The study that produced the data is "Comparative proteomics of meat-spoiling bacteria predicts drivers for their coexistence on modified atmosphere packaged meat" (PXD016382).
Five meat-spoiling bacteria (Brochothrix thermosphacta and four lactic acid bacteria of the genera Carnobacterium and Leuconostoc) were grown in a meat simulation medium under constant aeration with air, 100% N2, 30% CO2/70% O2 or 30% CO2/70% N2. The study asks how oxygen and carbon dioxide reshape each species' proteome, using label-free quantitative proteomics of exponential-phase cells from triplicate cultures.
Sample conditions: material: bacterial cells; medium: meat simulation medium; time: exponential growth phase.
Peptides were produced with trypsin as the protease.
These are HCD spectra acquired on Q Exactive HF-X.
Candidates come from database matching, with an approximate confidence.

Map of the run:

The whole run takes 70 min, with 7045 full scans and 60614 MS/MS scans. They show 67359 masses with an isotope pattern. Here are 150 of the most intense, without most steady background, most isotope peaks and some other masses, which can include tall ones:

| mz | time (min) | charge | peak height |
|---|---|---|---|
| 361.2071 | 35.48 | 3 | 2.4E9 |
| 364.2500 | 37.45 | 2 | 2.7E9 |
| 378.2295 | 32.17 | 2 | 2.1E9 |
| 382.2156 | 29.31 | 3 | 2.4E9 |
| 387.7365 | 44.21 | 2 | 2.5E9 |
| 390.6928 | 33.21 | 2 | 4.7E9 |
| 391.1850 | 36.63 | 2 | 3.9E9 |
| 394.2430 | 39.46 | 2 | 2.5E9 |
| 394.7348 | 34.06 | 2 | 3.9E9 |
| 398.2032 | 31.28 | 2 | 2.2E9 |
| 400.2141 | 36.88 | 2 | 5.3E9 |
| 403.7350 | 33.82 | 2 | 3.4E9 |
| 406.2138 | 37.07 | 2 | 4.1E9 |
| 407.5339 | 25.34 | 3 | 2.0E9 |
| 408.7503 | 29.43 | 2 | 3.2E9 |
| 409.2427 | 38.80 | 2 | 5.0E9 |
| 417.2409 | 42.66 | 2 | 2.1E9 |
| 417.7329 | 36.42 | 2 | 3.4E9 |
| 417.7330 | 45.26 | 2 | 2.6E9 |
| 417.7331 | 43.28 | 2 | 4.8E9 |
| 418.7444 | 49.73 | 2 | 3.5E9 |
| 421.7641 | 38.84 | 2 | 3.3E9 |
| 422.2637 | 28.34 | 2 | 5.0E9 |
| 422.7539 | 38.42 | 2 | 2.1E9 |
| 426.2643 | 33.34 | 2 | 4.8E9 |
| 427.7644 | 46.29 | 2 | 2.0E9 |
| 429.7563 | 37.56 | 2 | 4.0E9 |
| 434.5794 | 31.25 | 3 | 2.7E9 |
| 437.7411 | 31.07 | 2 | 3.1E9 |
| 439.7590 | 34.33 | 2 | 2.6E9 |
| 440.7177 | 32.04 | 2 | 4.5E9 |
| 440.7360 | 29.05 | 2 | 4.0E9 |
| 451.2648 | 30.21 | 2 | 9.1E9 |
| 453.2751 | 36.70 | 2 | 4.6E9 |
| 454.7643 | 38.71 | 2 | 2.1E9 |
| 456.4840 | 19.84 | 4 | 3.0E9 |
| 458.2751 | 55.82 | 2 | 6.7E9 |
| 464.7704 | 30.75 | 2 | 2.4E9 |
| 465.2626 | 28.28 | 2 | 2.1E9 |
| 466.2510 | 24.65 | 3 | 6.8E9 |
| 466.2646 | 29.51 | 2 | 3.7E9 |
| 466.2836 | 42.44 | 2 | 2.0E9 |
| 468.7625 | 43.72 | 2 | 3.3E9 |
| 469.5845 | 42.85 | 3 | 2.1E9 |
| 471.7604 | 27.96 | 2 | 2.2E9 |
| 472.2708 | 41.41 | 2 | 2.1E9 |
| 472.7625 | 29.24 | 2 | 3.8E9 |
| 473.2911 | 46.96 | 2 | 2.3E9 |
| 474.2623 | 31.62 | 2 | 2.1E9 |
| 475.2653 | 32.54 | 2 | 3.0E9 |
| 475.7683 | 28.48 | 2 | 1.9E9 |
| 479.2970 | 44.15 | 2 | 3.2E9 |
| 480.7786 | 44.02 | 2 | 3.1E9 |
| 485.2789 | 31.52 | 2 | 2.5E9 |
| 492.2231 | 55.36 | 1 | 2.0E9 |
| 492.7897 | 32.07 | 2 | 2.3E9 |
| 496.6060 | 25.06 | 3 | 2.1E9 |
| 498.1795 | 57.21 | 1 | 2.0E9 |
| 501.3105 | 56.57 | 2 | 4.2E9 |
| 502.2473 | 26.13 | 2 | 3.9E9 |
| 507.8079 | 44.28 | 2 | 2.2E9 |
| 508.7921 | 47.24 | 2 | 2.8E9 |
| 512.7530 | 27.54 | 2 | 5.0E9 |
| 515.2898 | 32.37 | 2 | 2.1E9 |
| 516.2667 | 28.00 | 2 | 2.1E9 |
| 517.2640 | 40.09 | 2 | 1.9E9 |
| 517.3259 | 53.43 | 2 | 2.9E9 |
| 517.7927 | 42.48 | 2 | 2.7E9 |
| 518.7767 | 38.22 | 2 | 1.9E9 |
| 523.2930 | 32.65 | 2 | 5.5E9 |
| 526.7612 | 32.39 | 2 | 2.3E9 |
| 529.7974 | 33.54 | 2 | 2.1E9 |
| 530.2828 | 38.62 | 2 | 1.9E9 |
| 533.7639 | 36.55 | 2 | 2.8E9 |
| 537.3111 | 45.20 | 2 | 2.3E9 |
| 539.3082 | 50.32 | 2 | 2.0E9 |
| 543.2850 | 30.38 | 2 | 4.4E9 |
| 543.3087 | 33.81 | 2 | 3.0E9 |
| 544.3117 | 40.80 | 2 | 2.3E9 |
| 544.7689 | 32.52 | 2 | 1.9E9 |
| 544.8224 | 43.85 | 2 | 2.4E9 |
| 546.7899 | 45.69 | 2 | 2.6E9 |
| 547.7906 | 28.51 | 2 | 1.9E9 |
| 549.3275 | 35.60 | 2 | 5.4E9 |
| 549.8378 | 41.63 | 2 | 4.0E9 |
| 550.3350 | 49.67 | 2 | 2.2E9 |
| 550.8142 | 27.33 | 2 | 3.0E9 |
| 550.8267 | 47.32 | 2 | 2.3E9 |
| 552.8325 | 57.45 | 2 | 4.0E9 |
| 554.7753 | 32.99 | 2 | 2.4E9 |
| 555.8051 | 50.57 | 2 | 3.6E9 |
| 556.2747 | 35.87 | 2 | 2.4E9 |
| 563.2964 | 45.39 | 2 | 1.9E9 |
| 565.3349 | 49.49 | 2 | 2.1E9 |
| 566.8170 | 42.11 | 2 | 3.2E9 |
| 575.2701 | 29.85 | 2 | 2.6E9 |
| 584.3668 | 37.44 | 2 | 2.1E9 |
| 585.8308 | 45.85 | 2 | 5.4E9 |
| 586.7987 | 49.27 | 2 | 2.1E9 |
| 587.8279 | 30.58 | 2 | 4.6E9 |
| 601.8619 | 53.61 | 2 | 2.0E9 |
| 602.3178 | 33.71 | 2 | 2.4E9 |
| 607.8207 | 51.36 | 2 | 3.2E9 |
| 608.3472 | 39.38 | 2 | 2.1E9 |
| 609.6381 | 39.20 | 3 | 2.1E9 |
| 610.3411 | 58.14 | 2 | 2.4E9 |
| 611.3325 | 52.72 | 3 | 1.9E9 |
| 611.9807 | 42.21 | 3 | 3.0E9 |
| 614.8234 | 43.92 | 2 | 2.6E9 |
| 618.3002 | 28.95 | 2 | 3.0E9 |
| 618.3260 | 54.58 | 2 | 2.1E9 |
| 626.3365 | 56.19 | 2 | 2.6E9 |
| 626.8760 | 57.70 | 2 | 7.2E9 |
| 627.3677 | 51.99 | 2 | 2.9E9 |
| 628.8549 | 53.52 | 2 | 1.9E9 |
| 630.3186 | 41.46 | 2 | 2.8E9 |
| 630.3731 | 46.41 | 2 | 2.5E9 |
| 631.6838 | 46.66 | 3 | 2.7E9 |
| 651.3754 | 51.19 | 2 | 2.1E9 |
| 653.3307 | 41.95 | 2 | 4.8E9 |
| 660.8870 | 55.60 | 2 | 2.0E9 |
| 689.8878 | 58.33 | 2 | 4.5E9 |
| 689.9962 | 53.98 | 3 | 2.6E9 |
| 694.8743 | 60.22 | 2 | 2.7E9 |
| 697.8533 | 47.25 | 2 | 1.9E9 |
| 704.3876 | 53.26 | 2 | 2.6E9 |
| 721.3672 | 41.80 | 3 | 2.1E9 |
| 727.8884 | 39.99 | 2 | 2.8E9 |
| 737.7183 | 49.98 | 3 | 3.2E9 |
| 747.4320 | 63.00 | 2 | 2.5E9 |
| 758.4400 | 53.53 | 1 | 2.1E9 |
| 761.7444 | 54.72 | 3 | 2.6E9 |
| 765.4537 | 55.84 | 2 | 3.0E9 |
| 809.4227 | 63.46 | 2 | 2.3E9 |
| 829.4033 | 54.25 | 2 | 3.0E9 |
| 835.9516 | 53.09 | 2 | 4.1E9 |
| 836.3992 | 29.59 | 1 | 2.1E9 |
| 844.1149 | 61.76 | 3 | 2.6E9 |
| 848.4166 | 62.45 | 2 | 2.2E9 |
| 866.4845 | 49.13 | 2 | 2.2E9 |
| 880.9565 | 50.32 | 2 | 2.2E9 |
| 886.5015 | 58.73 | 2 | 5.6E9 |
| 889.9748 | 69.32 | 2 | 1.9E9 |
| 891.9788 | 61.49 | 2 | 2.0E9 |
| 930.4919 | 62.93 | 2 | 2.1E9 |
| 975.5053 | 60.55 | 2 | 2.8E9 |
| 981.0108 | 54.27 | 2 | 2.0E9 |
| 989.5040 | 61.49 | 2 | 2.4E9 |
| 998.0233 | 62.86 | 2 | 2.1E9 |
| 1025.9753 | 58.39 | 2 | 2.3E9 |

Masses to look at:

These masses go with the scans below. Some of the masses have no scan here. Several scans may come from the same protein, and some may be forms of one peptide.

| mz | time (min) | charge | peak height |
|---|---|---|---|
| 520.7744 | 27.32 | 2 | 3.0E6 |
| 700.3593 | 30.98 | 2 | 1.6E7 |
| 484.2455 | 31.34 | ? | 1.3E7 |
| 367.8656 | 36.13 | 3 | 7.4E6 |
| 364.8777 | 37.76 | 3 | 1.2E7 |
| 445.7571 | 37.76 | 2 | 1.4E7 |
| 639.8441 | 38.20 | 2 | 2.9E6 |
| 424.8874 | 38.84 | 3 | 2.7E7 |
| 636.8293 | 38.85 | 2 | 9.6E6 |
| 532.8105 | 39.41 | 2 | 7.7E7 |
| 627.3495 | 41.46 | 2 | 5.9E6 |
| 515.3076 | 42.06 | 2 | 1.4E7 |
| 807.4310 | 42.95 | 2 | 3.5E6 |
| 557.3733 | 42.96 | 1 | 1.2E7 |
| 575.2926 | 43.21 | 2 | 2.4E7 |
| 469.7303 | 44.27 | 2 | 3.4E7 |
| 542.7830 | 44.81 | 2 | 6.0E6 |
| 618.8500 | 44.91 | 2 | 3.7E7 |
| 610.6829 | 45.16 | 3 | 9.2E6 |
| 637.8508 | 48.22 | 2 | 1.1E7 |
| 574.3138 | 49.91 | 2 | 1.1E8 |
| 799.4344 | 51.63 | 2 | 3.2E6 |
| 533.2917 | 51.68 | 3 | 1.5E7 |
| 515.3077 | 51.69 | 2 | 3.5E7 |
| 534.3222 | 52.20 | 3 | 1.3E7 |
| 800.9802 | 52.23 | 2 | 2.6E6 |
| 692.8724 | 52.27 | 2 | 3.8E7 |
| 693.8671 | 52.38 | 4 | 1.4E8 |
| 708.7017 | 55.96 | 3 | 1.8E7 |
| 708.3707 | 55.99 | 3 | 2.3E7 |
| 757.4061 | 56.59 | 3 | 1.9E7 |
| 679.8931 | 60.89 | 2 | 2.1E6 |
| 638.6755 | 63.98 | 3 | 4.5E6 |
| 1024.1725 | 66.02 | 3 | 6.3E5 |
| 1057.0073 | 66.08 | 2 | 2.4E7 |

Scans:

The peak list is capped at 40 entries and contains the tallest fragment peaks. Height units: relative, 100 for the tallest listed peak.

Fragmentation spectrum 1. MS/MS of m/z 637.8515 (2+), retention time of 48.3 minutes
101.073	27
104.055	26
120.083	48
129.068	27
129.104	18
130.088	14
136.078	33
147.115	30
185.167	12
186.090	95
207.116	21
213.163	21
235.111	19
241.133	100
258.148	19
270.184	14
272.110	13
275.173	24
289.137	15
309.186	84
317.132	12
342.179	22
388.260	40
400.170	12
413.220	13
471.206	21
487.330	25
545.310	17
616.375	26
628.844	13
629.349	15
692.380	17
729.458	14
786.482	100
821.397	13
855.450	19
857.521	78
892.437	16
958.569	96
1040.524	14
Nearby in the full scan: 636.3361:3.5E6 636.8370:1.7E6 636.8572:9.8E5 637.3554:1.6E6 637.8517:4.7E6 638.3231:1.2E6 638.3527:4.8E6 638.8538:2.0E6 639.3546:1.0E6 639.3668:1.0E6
Proposed sequence: GAGMTAGLEVLQK
Posterior probability: 99%
Could also be: nothing close
Assigned peaks:
ion	m/z
a2	101.073
imm. M	104.055
b2	129.068
y1-H2O	129.104
y1-NH3	130.088
y1	147.115
internal VL-CO	185.167
b3	186.090
internal VL	213.163
y2-NH3	258.148
y2	275.173
a4	289.137
b4	317.132
y3	388.260
b5-H2O	400.170
b6-H2O	471.206
y4	487.330
y10^2	545.310
y5	616.375
precursor-H2O^2	628.844
precursor-H2O^2 iso1	629.349
y6	729.458
y7	786.482
y8	857.521
y9	958.569

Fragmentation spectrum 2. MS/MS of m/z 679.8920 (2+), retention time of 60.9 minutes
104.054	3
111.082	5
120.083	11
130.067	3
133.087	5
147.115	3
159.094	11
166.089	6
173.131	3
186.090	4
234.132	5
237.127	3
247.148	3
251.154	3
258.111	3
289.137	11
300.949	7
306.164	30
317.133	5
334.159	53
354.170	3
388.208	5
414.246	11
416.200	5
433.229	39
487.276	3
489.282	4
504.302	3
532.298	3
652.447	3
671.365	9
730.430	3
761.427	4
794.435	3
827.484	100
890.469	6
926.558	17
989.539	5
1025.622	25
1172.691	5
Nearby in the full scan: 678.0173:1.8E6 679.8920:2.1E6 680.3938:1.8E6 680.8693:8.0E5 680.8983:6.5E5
Proposed sequence: WFVVPQLSGLGR
Posterior probability: 99%
Could also be: nothing close
Assigned peaks:
ion	m/z
imm. F	120.083
imm. W	159.094
internal FV	247.148
a2	306.164
b2	334.159
y8^2	414.246
b3	433.229
y5	489.282
a4	504.302
b4	532.298
y7	730.430
y8	827.484
y9	926.558
y10	1025.622
y11	1172.691

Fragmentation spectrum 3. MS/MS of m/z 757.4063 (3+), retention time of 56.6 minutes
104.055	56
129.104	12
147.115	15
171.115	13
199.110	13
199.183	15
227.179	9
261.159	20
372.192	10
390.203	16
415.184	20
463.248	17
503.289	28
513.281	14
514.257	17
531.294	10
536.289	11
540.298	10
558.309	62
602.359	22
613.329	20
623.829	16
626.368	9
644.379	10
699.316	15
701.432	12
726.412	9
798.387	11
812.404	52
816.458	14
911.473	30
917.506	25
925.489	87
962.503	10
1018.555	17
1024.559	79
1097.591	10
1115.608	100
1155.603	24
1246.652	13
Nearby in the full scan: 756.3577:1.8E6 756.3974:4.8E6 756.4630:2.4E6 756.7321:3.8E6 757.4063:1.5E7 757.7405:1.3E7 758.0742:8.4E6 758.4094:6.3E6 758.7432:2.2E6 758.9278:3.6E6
Proposed sequence: IIGHDFELVMPTTDVVIENK
Posterior probability: 99%
Could also be: nothing close
Assigned peaks:
ion	m/z
imm. M	104.055
y1-H2O	129.104
y1	147.115
internal IG	171.115
internal PT	199.110
a2	199.183
b2	227.179
y2	261.159
y3-H2O	372.192
y3	390.203
b8^2	463.248
y4	503.289
internal PTTDV	514.257
b5	536.289
y10^2	558.309
y5	602.359
internal PTTDVV	613.329
y11^2	623.829
y6	701.432
b7	812.404
y7	816.458
y8	917.506
b8	925.489
y9	1018.555
b9	1024.559
y10-H2O	1097.591
y10	1115.608
b10	1155.603
y11	1246.652

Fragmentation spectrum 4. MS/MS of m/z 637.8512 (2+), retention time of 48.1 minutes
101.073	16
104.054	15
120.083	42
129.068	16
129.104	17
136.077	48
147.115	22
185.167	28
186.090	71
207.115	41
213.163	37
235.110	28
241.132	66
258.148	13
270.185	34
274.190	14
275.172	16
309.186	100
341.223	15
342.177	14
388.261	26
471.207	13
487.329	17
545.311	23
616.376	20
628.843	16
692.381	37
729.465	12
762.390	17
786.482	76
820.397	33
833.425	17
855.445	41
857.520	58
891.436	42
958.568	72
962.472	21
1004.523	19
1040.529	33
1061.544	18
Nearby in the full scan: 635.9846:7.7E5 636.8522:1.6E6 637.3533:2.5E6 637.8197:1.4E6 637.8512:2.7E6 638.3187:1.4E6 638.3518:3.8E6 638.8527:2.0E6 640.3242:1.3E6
The same precursor as scan 1 and at about the same time. Shared peaks include scan 1's y3, y4, y5, y6, y7, y8, y9 and y10^2.
Proposed sequence: GAGMTAGLEVLQK
Posterior probability: 99%
Could also be: nothing close
Assigned peaks:
ion	m/z
a2	101.073
imm. M	104.054
b2	129.068
y1-H2O	129.104
y1	147.115
b3	186.090
y2-NH3	258.148
y2	275.172
internal VLQ	341.223
y3	388.261
b6-H2O	471.207
y4	487.329
y10^2	545.311
y5	616.376
precursor-H2O^2	628.843
y6	729.465
y7	786.482
y8	857.520
y9	958.568
Probable second peptide in the scan: VGIIAGAMVEEGK (2+), giving b3 270.185, y8 820.397, y9 891.436, y10 1004.523

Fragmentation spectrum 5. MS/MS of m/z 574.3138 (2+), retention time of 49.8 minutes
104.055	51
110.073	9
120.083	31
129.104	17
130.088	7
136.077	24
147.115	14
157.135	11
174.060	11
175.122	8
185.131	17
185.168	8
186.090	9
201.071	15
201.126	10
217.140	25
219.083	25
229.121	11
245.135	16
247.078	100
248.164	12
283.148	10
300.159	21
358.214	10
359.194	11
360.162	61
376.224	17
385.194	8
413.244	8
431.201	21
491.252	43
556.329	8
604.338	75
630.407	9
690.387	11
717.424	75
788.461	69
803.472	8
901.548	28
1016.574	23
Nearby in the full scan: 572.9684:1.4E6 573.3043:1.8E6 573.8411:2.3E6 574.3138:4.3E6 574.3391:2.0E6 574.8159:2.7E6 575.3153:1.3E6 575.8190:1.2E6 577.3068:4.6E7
Proposed sequence: MDLAIIDQTK
Posterior probability: 99%
Could also be: nothing close
Assigned peaks:
ion	m/z
imm. M	104.055
y1-H2O	129.104
y1-NH3	130.088
y1	147.115
internal LA-CO	157.135
internal LA	185.131
internal DL-CO	201.126
a2	219.083
internal DL	229.121
b2	247.078
y2	248.164
internal DLA	300.159
y3-H2O	358.214
y3-NH3	359.194
b3	360.162
y3	376.224
internal DLAI	413.244
b4	431.201
y4	491.252
y5	604.338
y6	717.424
y7	788.461
y8	901.548
y9	1016.574

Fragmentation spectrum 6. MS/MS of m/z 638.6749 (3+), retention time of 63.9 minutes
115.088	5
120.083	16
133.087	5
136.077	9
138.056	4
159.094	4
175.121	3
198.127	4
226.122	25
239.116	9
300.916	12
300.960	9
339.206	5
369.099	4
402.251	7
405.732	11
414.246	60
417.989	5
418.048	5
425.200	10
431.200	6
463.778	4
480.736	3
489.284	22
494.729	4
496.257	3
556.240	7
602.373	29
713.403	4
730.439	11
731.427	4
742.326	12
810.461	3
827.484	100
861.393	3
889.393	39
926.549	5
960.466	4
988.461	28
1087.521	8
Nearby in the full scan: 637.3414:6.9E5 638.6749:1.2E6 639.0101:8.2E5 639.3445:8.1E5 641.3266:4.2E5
Compared with scan 2, this peptide measures about 555.23 Da heavier. Shared peaks include that scan's y5, y8, y8^2 and y9. Moved by the same mass: scan 2's b2 to 889.393 (b6 here), b3 to 988.461 (b7 here), b4 to 1087.521 (b8 here).
Proposed sequence: THWMWFVVPQLSGLGR
Posterior probability: 99%
Could also be: nothing close
Assigned peaks:
ion	m/z
imm. F	120.083
imm. W	159.094
y1	175.121
internal PQ-CO	198.127
internal PQ	226.122
b2	239.116
internal PQL	339.206
y4	402.251
y8-NH3^2	405.732
y8^2	414.246
b3	425.200
y9^2	463.778
y5	489.284
b7^2	494.729
b4	556.240
y6	602.373
y7-NH3	713.403
b5	742.326
y8-NH3	810.461
y8	827.484
a6	861.393
b6	889.393
y9	926.549
a7	960.466
b7	988.461
b8	1087.521

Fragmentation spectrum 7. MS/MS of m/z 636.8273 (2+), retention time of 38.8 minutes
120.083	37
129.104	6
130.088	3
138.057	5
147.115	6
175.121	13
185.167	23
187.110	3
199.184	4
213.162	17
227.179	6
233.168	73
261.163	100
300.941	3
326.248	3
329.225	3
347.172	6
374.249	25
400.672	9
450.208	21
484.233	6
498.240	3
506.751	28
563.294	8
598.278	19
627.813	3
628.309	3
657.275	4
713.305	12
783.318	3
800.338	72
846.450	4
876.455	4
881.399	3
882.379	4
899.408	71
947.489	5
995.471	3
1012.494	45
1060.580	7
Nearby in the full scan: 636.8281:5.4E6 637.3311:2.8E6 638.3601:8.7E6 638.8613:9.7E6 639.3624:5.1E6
Proposed sequence: FLIVSDNHGDR
Posterior probability: 99%
Could also be: nothing close
Assigned peaks:
ion	m/z
imm. F	120.083
y1	175.121
internal VS	187.110
internal LI-CO	199.184
internal LI	227.179
a2	233.168
b2	261.163
y3	347.172
b3	374.249
y7^2	400.672
y8^2	450.208
y4	484.233
y9-NH3^2	498.240
y9^2	506.751
y10^2	563.294
y5	598.278
precursor-NH3^2	628.309
y6	713.305
y7-NH3	783.318
y7	800.338
y8-H2O	881.399
y8-NH3	882.379
y8	899.408
y9-NH3	995.471
y9	1012.494
Probable second peptide in the scan: VIIATSANNIEK (2+), giving y1 147.115, b2 213.162, b3 326.248, y8 876.455, y9 947.489, y10 1060.580

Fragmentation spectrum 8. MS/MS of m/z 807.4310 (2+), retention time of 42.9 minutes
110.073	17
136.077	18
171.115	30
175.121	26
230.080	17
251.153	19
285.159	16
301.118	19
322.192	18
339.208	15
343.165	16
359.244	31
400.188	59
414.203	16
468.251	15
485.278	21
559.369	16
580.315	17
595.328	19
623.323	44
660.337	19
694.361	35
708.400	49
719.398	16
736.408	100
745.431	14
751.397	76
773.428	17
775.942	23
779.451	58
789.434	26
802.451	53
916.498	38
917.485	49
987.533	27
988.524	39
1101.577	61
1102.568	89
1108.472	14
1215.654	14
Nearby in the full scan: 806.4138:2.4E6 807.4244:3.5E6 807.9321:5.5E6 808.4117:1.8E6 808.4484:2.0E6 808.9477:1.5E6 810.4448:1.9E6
Proposed sequence: no peptide assigned

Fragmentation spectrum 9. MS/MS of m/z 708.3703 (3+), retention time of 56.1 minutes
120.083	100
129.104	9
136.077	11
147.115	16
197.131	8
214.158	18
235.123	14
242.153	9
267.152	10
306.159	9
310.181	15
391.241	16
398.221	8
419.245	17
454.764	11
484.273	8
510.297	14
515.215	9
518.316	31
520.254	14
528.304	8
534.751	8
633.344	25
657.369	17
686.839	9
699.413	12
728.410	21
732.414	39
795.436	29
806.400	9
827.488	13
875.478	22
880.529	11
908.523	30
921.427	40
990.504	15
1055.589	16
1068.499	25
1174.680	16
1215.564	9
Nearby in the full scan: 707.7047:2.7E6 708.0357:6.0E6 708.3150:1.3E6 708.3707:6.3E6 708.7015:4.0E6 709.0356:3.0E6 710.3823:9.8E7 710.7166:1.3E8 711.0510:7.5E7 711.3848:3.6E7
Proposed sequence: WRPQVAGIFFN[Deamidated]GDSELSAK
Posterior probability: 90%
Could also be: nothing close
Assigned peaks:
ion	m/z
imm. F	120.083
y1-H2O	129.104
y1	147.115
internal AGI	242.153
b7^2	398.221
b8^2	454.764
b9^2	528.304
y10^2	534.751
b7	795.436
y8	806.400
a8	880.529
b8	908.523
y9	921.427
b9	1055.589
y10	1068.499
y11	1215.564

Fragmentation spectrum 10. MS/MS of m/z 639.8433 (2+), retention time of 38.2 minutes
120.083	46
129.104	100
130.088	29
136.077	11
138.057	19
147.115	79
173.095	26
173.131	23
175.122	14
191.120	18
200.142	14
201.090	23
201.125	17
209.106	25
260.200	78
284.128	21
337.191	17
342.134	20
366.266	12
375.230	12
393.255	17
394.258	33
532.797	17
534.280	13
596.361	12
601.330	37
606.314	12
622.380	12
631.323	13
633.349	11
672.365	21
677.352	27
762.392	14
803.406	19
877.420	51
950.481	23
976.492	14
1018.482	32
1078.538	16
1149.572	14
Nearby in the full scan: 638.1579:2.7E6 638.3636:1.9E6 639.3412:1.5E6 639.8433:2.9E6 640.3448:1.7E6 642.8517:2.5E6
Proposed sequence: KAQFMAPEDIK isolated at M+1
Posterior probability: 99%
Could also be: nothing close
Assigned peaks:
ion	m/z
imm. F	120.083
y1-H2O	129.104
y1-NH3	130.088
y1	147.115
b2	200.142
y2	260.200
internal PED	342.134
y3	375.230
y5	601.330
b5	606.314
y6	672.365
b6	677.352
y7	803.406
y8	950.481
b9	1018.482
y9	1078.538
y10	1149.572

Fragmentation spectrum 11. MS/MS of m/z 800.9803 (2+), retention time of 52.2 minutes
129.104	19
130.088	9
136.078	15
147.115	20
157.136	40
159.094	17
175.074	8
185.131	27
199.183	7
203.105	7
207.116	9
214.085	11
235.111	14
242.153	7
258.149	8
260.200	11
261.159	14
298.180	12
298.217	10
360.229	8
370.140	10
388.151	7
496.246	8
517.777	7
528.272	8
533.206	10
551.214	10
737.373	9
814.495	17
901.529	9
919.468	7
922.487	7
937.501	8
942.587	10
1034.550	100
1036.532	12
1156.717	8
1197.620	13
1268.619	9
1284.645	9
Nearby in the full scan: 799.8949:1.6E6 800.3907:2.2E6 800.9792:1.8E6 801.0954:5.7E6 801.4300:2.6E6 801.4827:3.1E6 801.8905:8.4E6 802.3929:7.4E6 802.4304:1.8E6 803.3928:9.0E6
Proposed sequence: TTIETIKPSIAWIK
Posterior probability: 90%
Could also be: nothing close
Assigned peaks:
ion	m/z
y1-H2O	129.104
y1-NH3	130.088
y1	147.115
imm. W	159.094
b2	203.105
y2	260.200
b3-H2O	298.180
b5-H2O	528.272
y7	814.495
y8	942.587
y10	1156.717

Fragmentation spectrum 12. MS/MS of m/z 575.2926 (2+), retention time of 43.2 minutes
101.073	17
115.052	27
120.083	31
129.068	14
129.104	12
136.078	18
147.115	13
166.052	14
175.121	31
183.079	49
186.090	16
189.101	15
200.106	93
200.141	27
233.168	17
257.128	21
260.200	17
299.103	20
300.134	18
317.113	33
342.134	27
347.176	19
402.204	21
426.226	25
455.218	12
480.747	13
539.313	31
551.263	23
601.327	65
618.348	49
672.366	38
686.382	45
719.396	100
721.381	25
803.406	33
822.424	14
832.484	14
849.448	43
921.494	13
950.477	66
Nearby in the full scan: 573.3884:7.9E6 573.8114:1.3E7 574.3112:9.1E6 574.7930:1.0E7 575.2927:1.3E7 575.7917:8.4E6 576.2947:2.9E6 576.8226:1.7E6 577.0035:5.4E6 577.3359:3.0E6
Proposed sequence: AQFMAPEDIK
Posterior probability: 99%
Could also be: nothing close
Assigned peaks:
ion	m/z
imm. Q	101.073
imm. F	120.083
y1-H2O	129.104
y1	147.115
b2-NH3	183.079
b2	200.106
y2	260.200
internal PED	342.134
b3	347.176
y7^2	402.204
internal PEDI	455.218
y5	601.327
y6	672.366
y7	803.406
y8	950.477
Probable second peptide in the scan: GGSDITGAIMAR (2+), giving b2 115.052, y1 175.121, b4 317.113, y6 618.348, y7 719.396, y8 832.484

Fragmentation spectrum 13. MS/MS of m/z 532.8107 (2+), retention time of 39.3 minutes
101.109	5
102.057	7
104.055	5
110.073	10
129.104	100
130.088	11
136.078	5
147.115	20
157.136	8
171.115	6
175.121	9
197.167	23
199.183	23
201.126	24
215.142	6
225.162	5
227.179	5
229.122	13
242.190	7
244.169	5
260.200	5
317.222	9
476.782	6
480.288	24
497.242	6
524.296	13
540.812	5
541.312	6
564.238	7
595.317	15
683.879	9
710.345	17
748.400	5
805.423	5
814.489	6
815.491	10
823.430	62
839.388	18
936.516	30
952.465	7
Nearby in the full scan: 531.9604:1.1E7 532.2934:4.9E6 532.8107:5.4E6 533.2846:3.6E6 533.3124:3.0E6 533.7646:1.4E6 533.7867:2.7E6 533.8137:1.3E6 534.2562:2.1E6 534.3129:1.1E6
Proposed sequence: KILDDYGLK
Posterior probability: 99%
Could also be: nothing close
Assigned peaks:
ion	m/z
a1	101.109
y1-H2O	129.104
y1-NH3	130.088
imm. Y	136.078
y1	147.115
internal GL	171.115
internal IL-CO	199.183
internal LD-CO	201.126
b2-NH3	225.162
internal IL	227.179
internal LD	229.122
b2	242.190
y2	260.200
y3	317.222
y4	480.288
precursor-NH3^2	524.296
y5	595.317
y6	710.345
b6	748.400
b7	805.423
y7	823.430
y8	936.516

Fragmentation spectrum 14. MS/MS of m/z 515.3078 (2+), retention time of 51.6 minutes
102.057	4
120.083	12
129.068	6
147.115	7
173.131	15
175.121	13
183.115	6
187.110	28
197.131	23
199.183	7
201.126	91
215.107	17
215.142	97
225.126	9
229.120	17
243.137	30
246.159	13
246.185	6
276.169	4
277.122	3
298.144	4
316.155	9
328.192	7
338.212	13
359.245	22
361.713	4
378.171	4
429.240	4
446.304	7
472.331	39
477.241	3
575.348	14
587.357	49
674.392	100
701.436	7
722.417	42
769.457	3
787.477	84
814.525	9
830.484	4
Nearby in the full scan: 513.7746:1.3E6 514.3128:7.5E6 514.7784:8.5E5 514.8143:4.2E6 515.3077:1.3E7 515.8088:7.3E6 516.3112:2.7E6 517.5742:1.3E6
Proposed sequence: EILSDIIAR
Posterior probability: 99%
Could also be: nothing close
Assigned peaks:
ion	m/z
a1	102.057
internal LS-CO	173.131
y1	175.121
internal LS-H2O	183.115
internal LS	201.126
a2	215.142
b2-H2O	225.126
internal DI	229.120
b2	243.137
y2	246.159
internal LSD-H2O	298.144
internal LSD	316.155
b3-H2O	338.212
y3	359.245
internal ILSD	429.240
y4	472.331
y5	587.357
y6	674.392
y7	787.477

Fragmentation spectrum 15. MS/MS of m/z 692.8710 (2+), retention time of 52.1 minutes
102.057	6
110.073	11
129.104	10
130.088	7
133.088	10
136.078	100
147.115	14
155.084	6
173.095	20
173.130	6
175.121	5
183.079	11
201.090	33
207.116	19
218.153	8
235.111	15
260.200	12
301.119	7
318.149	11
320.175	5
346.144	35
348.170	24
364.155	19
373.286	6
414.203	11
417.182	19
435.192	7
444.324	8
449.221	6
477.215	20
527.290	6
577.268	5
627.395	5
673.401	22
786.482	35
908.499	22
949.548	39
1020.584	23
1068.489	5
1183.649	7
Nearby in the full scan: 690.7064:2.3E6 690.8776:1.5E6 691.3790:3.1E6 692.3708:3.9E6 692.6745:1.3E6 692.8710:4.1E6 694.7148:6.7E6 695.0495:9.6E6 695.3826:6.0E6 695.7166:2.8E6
Proposed sequence: EAYAYLNDAILK isolated at M+1
Posterior probability: 99%
Could also be: nothing close
Assigned peaks:
ion	m/z
a1	102.057
y1-H2O	129.104
y1-NH3	130.088
imm. Y	136.078
y1	147.115
a2	173.095
b2-H2O	183.079
b2	201.090
internal AY-CO	207.116
internal AY	235.111
y2	260.200
internal NDA	301.119
b3-H2O	346.144
b3	364.155
y3	373.286
internal LNDA	414.203
b4-H2O	417.182
b4	435.192
y4	444.324
y6	673.401
y7	786.482
y8	949.548
y9	1020.584
y10	1183.649

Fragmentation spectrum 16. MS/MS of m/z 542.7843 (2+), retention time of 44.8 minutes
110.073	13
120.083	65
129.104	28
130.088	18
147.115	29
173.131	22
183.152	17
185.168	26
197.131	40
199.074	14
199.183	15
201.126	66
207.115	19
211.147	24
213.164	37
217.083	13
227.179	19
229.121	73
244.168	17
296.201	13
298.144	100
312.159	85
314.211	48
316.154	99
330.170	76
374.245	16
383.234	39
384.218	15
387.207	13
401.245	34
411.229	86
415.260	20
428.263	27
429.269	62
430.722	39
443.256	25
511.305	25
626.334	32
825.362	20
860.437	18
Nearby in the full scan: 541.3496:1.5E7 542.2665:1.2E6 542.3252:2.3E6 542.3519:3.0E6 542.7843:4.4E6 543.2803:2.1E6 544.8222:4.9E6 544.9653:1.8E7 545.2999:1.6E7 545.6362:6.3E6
Proposed sequence: [Gln->pyro-Glu]-QISFDHNLK
Posterior probability: 99%
Could also be: nothing close
Assigned peaks:
ion	m/z
imm. H	110.073
imm. F	120.083
y1-H2O	129.104
y1-NH3	130.088
y1	147.115
a2	197.131
b2-H2O	207.115
b3	312.159
y3	374.245
y6^2	387.207
y7^2	430.722
y4	511.305
y5	626.334
b7	825.362
y7	860.437

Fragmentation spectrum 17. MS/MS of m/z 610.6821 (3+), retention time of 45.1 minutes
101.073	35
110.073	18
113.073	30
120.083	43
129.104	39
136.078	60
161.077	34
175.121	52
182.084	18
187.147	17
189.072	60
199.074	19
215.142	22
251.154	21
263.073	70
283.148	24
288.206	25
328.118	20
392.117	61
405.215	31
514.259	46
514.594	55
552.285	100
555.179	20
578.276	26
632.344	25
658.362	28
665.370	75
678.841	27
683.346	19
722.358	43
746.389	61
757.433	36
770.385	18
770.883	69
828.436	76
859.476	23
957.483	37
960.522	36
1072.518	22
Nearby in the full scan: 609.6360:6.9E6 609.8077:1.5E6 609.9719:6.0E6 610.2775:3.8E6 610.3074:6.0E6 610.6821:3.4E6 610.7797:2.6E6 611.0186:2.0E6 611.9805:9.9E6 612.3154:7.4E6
Proposed sequence: KTNSVQVLTLNSELQR
Posterior probability: 90%
Could also be: nothing close
Assigned peaks:
ion	m/z
imm. Q	101.073
y1	175.121
y5	632.344
b6	658.362
y6	746.389
b7	757.433
y7	859.476
y8	960.522
Probable second peptide in the scan: M[Oxidation]DEYIFTER (2+), giving b2 263.073, b3 392.117, y3 405.215, y4 552.285, b4 555.179, y5 665.370, y6 828.436, y7 957.483

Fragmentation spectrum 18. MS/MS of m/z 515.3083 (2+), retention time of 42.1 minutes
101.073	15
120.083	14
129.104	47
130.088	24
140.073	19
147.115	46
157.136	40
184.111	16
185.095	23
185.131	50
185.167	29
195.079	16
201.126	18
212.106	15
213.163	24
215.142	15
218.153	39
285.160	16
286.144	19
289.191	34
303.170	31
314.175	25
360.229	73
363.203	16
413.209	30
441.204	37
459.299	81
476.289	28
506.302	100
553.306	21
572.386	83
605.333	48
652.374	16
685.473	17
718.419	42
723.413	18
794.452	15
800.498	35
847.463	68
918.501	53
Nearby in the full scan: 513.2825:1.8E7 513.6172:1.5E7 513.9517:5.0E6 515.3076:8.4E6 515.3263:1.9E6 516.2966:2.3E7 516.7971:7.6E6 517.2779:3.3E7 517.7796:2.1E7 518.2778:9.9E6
Proposed sequence: QTDLLVAAAK
Posterior probability: 99%
Could also be: nothing close
Assigned peaks:
ion	m/z
a1	101.073
y1-H2O	129.104
y1-NH3	130.088
y1	147.115
internal LV-CO	185.167
y2-NH3	201.126
b2-H2O	212.106
internal LV	213.163
y2	218.153
y3	289.191
y4	360.229
b4-NH3	441.204
y5	459.299
precursor-H2O^2	506.302
b5-H2O	553.306
y6	572.386
b6-H2O	652.374
y7	685.473
b7-H2O	723.413
b8-H2O	794.452
y8	800.498

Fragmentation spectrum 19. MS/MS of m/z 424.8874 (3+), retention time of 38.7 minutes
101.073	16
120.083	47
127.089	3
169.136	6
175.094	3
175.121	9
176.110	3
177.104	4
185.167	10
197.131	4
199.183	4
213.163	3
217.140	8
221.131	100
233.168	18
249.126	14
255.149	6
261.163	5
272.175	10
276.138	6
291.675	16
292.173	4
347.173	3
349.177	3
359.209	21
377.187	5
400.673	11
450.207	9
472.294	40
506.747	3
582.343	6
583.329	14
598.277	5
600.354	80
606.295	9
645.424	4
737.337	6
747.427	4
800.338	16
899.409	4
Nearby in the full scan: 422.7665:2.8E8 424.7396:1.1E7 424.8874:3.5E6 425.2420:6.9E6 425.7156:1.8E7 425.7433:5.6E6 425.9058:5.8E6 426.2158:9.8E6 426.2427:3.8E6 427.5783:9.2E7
Same neutral mass as scan 7, at another charge and at about the same time. Recurring here: scan 7's y1, y3, y5, y7, y7^2, y8, y8^2 and y9^2.
Proposed sequence: FLIVSDNHGDR
Posterior probability: 99%
Could also be: nothing close
Assigned peaks:
ion	m/z
imm. F	120.083
y1	175.121
a2	233.168
b2	261.163
y3	347.173
y7^2	400.673
y8^2	450.207
y9^2	506.747
y5	598.277
y7	800.338
y8	899.409
Probable second peptide in the scan: TFQLSPR (2+), giving b2 249.126, y2 272.175, y3 359.209, b3 377.187, y4 472.294, y5 600.354, y6 747.427

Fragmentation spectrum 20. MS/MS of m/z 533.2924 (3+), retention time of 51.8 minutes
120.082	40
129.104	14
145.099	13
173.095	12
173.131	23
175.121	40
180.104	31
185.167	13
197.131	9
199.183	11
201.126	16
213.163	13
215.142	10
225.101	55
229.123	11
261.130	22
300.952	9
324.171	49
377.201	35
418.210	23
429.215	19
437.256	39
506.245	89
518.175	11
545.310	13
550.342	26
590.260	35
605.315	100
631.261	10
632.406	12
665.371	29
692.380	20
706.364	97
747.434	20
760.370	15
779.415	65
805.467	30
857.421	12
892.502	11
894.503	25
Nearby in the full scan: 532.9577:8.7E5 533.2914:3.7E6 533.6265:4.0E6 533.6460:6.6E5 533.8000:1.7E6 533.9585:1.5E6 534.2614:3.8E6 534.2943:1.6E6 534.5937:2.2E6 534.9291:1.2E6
Proposed sequence: SHVLLDNLTVEMAR
Posterior probability: 99%
Could also be: nothing close
Assigned peaks:
ion	m/z
internal TV-CO	173.131
y1	175.121
internal VL-CO	185.167
internal LT-H2O	197.131
internal TV	201.126
internal VL	213.163
internal LT	215.142
b2	225.101
internal LD	229.123
b3	324.171
y3	377.201
b4	437.256
y4	506.245
b5	550.342
y5	605.315
b6	665.371
y6	706.364
b7	779.415
b8	892.502

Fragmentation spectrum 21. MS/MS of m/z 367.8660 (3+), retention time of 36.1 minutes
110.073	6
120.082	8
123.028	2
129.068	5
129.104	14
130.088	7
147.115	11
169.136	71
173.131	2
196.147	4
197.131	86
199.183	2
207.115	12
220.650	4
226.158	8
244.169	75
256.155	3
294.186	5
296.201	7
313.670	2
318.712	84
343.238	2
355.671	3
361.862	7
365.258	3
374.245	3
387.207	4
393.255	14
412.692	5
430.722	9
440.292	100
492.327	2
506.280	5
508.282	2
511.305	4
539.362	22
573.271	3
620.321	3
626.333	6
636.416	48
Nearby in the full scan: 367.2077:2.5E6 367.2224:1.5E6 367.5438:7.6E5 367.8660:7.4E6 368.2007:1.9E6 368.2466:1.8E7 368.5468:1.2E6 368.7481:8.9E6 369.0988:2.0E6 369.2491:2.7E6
Relative to scan 16, this peptide measures about 17.02 Da heavier. Recurring here: that scan's y1, y3, y4, y5, y6^2 and y7^2.
Proposed sequence: QISFDHNLK
Posterior probability: 90%
Could also be: nothing close
Assigned peaks:
ion	m/z
imm. H	110.073
imm. F	120.082
y1-H2O	129.104
y1-NH3	130.088
y1	147.115
y4^2	256.155
y5^2	313.670
b6-H2O^2	355.671
precursor-H2O^3	361.862
y3	374.245
y6^2	387.207
b7-H2O^2	412.692
y7^2	430.722
y4	511.305
b5-H2O	573.271
y5	626.333

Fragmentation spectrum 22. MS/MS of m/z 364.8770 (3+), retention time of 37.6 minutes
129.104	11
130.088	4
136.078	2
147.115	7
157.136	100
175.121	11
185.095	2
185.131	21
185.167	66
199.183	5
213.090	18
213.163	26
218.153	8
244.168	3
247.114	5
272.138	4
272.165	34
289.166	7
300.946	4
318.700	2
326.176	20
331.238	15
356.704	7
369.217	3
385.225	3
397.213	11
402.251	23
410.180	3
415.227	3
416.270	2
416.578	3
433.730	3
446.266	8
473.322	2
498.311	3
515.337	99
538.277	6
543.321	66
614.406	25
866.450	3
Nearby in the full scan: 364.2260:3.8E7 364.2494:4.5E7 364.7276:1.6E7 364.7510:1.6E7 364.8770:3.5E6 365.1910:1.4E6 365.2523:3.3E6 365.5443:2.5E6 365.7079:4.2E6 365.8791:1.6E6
Proposed sequence: ILDDYGLKR
Posterior probability: 75%
Could also be: nothing close
Assigned peaks:
ion	m/z
imm. Y	136.078
y1	175.121
a2	199.183
y5^2	318.700
y7^2	433.730
y4	473.322
y7	866.450

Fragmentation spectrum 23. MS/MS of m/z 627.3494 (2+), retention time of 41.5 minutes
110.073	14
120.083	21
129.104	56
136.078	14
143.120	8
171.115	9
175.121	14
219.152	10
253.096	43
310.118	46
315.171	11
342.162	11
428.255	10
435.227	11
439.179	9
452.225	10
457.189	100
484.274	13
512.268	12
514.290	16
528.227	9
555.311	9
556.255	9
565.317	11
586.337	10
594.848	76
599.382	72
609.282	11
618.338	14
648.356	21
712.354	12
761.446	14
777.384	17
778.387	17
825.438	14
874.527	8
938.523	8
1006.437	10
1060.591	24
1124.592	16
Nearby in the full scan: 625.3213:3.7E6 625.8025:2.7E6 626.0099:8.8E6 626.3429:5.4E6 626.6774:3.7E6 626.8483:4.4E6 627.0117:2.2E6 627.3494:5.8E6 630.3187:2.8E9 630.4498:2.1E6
Proposed sequence: KGELLM[Oxidation]IYNR isolated at M+1
Posterior probability: 99%
Could also be: nothing close
Assigned peaks:
ion	m/z
imm. Y	136.078
y1	175.121
b3	315.171
b4	428.255
y4	565.317
precursor-CH4SO^2	594.848
precursor-NH3^2	618.338
y5-CH4SO	648.356
y5	712.354
y6-CH4SO	761.446
y6	825.438
y7-CH4SO	874.527
y7	938.523
y9-CH4SO	1060.591
y9	1124.592

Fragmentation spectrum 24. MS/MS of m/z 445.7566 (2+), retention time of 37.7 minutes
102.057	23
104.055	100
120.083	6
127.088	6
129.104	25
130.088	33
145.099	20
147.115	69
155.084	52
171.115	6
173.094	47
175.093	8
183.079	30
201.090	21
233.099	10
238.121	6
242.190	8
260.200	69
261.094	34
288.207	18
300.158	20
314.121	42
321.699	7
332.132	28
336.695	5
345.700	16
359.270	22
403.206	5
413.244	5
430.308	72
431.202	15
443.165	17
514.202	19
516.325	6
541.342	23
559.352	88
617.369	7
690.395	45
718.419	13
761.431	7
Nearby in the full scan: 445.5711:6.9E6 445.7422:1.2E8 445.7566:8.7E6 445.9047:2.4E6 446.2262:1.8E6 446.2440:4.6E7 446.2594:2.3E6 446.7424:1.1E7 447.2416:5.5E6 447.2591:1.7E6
Proposed sequence: TATTLDLR
Posterior probability: 90%
Could also be: nothing close
Assigned peaks:
ion	m/z
a2	145.099
b2-H2O	155.084
b2	173.094
y2	288.207
y5	617.369
y6	718.419

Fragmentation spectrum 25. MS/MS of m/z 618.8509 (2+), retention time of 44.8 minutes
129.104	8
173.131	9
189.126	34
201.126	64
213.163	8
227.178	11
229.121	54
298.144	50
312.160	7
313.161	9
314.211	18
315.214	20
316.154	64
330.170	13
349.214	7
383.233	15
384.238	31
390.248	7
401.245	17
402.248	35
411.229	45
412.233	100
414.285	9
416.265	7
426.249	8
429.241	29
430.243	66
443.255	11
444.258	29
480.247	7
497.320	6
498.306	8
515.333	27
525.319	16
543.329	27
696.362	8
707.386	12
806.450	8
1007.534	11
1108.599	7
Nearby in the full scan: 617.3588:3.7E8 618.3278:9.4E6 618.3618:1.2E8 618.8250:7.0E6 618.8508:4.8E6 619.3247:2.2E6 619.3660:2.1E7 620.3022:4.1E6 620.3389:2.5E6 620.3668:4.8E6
Proposed sequence: KGELLMIYNR
Posterior probability: 60%
Could also be: nothing close
Assigned peaks:
ion	m/z
b3-NH3	298.144
b4-NH3	411.229
y5	696.362
y9	1108.599

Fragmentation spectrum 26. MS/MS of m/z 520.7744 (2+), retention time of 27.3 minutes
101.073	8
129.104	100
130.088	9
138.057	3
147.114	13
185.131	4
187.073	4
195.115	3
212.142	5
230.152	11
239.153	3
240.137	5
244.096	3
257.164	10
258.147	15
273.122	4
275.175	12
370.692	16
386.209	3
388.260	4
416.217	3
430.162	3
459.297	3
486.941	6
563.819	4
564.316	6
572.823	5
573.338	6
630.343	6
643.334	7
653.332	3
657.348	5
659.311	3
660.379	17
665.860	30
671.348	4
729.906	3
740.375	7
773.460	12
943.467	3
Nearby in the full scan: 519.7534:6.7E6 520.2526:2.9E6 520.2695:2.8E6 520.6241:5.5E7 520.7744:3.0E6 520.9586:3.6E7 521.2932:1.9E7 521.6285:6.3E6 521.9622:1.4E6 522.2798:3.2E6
Proposed sequence: unknown

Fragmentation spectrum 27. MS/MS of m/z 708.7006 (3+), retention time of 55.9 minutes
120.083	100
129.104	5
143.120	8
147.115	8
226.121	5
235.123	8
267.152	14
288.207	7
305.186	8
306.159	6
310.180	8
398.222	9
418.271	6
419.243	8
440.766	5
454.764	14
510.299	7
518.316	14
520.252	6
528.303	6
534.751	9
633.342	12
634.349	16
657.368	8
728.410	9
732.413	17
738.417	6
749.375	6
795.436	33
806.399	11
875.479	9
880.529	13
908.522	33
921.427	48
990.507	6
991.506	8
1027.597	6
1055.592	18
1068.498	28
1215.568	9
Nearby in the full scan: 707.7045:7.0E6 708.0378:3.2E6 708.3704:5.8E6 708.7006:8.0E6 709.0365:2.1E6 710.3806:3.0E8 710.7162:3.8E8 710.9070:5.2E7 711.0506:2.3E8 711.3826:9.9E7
Proposed sequence: WRPQVAGIFFN[Deamidated]GDSELSAK isolated at M+1
Posterior probability: 90%
Could also be: nothing close
Assigned peaks:
ion	m/z
imm. F	120.083
y1-H2O	129.104
y1	147.115
internal PQ	226.121
y3	305.186
b7^2	398.222
y4	418.271
b8^2	454.764
b9^2	528.303
y10^2	534.751
y6	634.349
b6	738.417
y7	749.375
b7	795.436
y8	806.399
a8	880.529
b8	908.522
y9	921.427
a9	1027.597
b9	1055.592
y10	1068.498
y11	1215.568

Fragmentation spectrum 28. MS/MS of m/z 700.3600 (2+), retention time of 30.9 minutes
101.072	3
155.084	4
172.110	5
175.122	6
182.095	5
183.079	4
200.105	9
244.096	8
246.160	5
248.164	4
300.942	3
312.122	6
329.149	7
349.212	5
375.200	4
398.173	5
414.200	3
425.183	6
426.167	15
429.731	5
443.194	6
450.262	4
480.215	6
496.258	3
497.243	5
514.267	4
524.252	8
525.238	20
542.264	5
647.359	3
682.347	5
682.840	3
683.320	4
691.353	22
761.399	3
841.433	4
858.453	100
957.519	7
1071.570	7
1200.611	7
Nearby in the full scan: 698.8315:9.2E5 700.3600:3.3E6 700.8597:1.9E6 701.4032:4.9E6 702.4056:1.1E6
Proposed sequence: QAENVPNANSVTR
Posterior probability: 99%
Could also be: nothing close
Assigned peaks:
ion	m/z
a1	101.072
a2	172.110
y1	175.122
b2-H2O	182.095
b2-NH3	183.079
b2	200.105
internal EN	244.096
b3-NH3	312.122
b3	329.149
internal AENV	414.200
b4-H2O	425.183
b4-NH3	426.167
y8^2	429.731
b4	443.194
a5	514.267
b5-H2O	524.252
b5-NH3	525.238
b5	542.264
y6	647.359
precursor-H2O^2	691.353
y7	761.399
y8-NH3	841.433
y8	858.453
y9	957.519
y10	1071.570
y11	1200.611

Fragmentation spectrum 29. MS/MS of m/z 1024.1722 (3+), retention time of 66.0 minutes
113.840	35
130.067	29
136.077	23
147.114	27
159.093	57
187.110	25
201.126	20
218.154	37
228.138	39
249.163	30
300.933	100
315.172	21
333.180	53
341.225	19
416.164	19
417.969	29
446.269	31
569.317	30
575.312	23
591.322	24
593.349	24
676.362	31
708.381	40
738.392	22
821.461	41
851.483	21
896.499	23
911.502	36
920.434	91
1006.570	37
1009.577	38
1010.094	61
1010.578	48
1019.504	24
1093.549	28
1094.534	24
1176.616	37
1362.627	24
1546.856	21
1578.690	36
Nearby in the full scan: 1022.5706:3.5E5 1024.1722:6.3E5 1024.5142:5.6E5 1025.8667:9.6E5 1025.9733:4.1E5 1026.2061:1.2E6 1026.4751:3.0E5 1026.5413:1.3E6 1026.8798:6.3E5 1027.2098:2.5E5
Proposed sequence: LYTNVFLLNDWLSEDNNVDETEIDAK
Posterior probability: 99%
Could also be: nothing close
Assigned peaks:
ion	m/z
imm. Y	136.077
y1	147.114
imm. W	159.093
y2-NH3	201.126
y2	218.154
internal LN	228.138
a2	249.163
y3-H2O	315.172
y3	333.180
internal LLN	341.225
internal NDW	416.164
y4	446.269
y5	575.312
b5	591.322
y6	676.362
b6	738.392
b7	851.483
y8	920.434
y9	1019.504
b10-NH3	1176.616
y12	1362.627
y14	1578.690

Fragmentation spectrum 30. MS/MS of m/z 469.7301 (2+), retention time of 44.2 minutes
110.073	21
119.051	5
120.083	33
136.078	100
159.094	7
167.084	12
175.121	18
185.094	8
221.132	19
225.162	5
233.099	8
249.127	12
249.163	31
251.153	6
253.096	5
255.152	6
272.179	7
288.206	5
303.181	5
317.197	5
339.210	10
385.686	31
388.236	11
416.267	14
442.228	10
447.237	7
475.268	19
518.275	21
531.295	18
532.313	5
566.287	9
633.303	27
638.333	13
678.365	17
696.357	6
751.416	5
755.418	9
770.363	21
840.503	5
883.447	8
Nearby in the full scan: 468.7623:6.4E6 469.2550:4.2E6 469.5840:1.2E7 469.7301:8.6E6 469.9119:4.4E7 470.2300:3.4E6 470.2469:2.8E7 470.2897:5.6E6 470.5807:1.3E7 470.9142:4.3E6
Proposed sequence: EMFDLQR
Posterior probability: 98%
Could also be: nothing close
Assigned peaks:
ion	m/z
imm. F	120.083
y1	175.121
a2	233.099
y2	303.181
y3	416.267
y4	531.295
y5	678.365
Probable second peptide in the scan: YLTFLHDAGTNR (3+), giving y4 447.237, y5 518.275, y6 633.303, y7 770.363, y8 883.447

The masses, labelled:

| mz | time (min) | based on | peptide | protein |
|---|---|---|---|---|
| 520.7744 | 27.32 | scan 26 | not assigned | - |
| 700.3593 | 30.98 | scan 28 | QAENVPNANSVTR | Protein serine/threonine phosphatase PrpC, regulation of stationary phase (A0A9Q3SZ11) |
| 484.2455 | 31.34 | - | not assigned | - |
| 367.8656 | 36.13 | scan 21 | QISFDHNLK | Protein serine/threonine phosphatase PrpC, regulation of stationary phase (A0A9Q3SZ11) |
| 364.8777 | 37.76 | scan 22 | ILDDYGLKR (uncertain) | ybeY, if the peptide is right |
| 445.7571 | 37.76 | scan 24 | TATTLDLR | Protein serine/threonine phosphatase PrpC, regulation of stationary phase (A0A9Q3SZ11) |
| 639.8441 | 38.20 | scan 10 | KAQFMAPEDIK isolated at M+1 | kdsA |
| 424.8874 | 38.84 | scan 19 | FLIVSDNHGDR | Phosphoesterase (A0ABP2B7D1) |
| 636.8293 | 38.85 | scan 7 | FLIVSDNHGDR | Phosphoesterase (A0ABP2B7D1) |
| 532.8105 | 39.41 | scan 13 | KILDDYGLK | ybeY |
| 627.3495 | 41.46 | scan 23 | KGELLM[Oxidation]IYNR isolated at M+1 | Nudix hydrolase domain-containing protein (A0ABP2B978) |
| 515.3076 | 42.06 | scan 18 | QTDLLVAAAK | kdsA |
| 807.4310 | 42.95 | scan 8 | not assigned | - |
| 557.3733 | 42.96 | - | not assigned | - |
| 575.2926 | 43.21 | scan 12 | AQFMAPEDIK | kdsA |
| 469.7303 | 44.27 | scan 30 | EMFDLQR | ybeY |
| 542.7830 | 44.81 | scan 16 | [Gln->pyro-Glu]-QISFDHNLK | Protein serine/threonine phosphatase PrpC, regulation of stationary phase (A0A9Q3SZ11) |
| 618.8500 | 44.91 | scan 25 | KGELLMIYNR (uncertain) | Nudix hydrolase domain-containing protein (A0ABP2B978), if the peptide is right |
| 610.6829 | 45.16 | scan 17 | KTNSVQVLTLNSELQR | Nudix hydrolase domain-containing protein (A0ABP2B978) |
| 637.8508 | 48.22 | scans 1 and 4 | GAGMTAGLEVLQK | kdsA |
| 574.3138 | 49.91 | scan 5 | MDLAIIDQTK | ybeY |
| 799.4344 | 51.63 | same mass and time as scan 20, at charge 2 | SHVLLDNLTVEMAR | Phosphoesterase (A0ABP2B7D1) |
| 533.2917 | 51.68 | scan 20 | SHVLLDNLTVEMAR | Phosphoesterase (A0ABP2B7D1) |
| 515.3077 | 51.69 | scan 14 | EILSDIIAR | Phosphoesterase (A0ABP2B7D1) |
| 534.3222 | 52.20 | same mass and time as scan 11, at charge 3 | TTIETIKPSIAWIK | Protein serine/threonine phosphatase PrpC, regulation of stationary phase (A0A9Q3SZ11) |
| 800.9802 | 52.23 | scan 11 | TTIETIKPSIAWIK | Protein serine/threonine phosphatase PrpC, regulation of stationary phase (A0A9Q3SZ11) |
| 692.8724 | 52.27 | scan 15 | EAYAYLNDAILK isolated at M+1 | Nudix hydrolase domain-containing protein (A0ABP2B978) |
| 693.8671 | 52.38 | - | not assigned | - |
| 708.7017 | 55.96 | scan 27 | WRPQVAGIFFN[Deamidated]GDSELSAK isolated at M+1 | Phosphoesterase (A0ABP2B7D1) |
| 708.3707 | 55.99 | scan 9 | WRPQVAGIFFN[Deamidated]GDSELSAK | Phosphoesterase (A0ABP2B7D1) |
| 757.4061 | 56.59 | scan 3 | IIGHDFELVMPTTDVVIENK | Nudix hydrolase domain-containing protein (A0ABP2B978) |
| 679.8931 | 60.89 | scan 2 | WFVVPQLSGLGR | Nudix hydrolase domain-containing protein (A0ABP2B978) |
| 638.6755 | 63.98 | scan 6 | THWMWFVVPQLSGLGR | Nudix hydrolase domain-containing protein (A0ABP2B978) |
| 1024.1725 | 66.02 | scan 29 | LYTNVFLLNDWLSEDNNVDETEIDAK | Nudix hydrolase domain-containing protein (A0ABP2B978) |
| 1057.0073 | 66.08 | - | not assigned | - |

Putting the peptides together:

- Scans 1, 4, 10, 12 and 18: 4 peptides of 3-deoxy-8-phosphooctulonate synthase (kdsA, A0A9Q3SXP5). These scans cover residues 70-82, 120-129 and 138-148 of its 283 residues.
- Scans 2, 3, 6, 15, 17, 23 and 29: 7 peptides of Nudix hydrolase domain-containing protein (C122C_1545, A0ABP2B978). These scans cover residues 14-43, 105-130, 159-174, 203-218 and 232-243 of its 310 residues. Scan 25 may belong here too.
- Scans 5, 13 and 30: 3 peptides of Endoribonuclease YbeY (ybeY, A0A9Q3XUN5). These scans cover residues 1-10 and 144-159 of its 160 residues. Scan 22 may belong here too.
- Scans 7, 9, 14, 19, 20 and 27: 4 peptides of Phosphoesterase (C122C_0441, A0ABP2B7D1). These scans cover residues 4-42 and 165-178 of its 178 residues.
- Scans 11, 16, 21, 24 and 28: 4 peptides of Protein serine/threonine phosphatase PrpC, regulation of stationary phase (C122C_1910, A0A9Q3SZ11). These scans cover residues 62-75, 132-140, 153-165 and 210-217 of its 248 residues.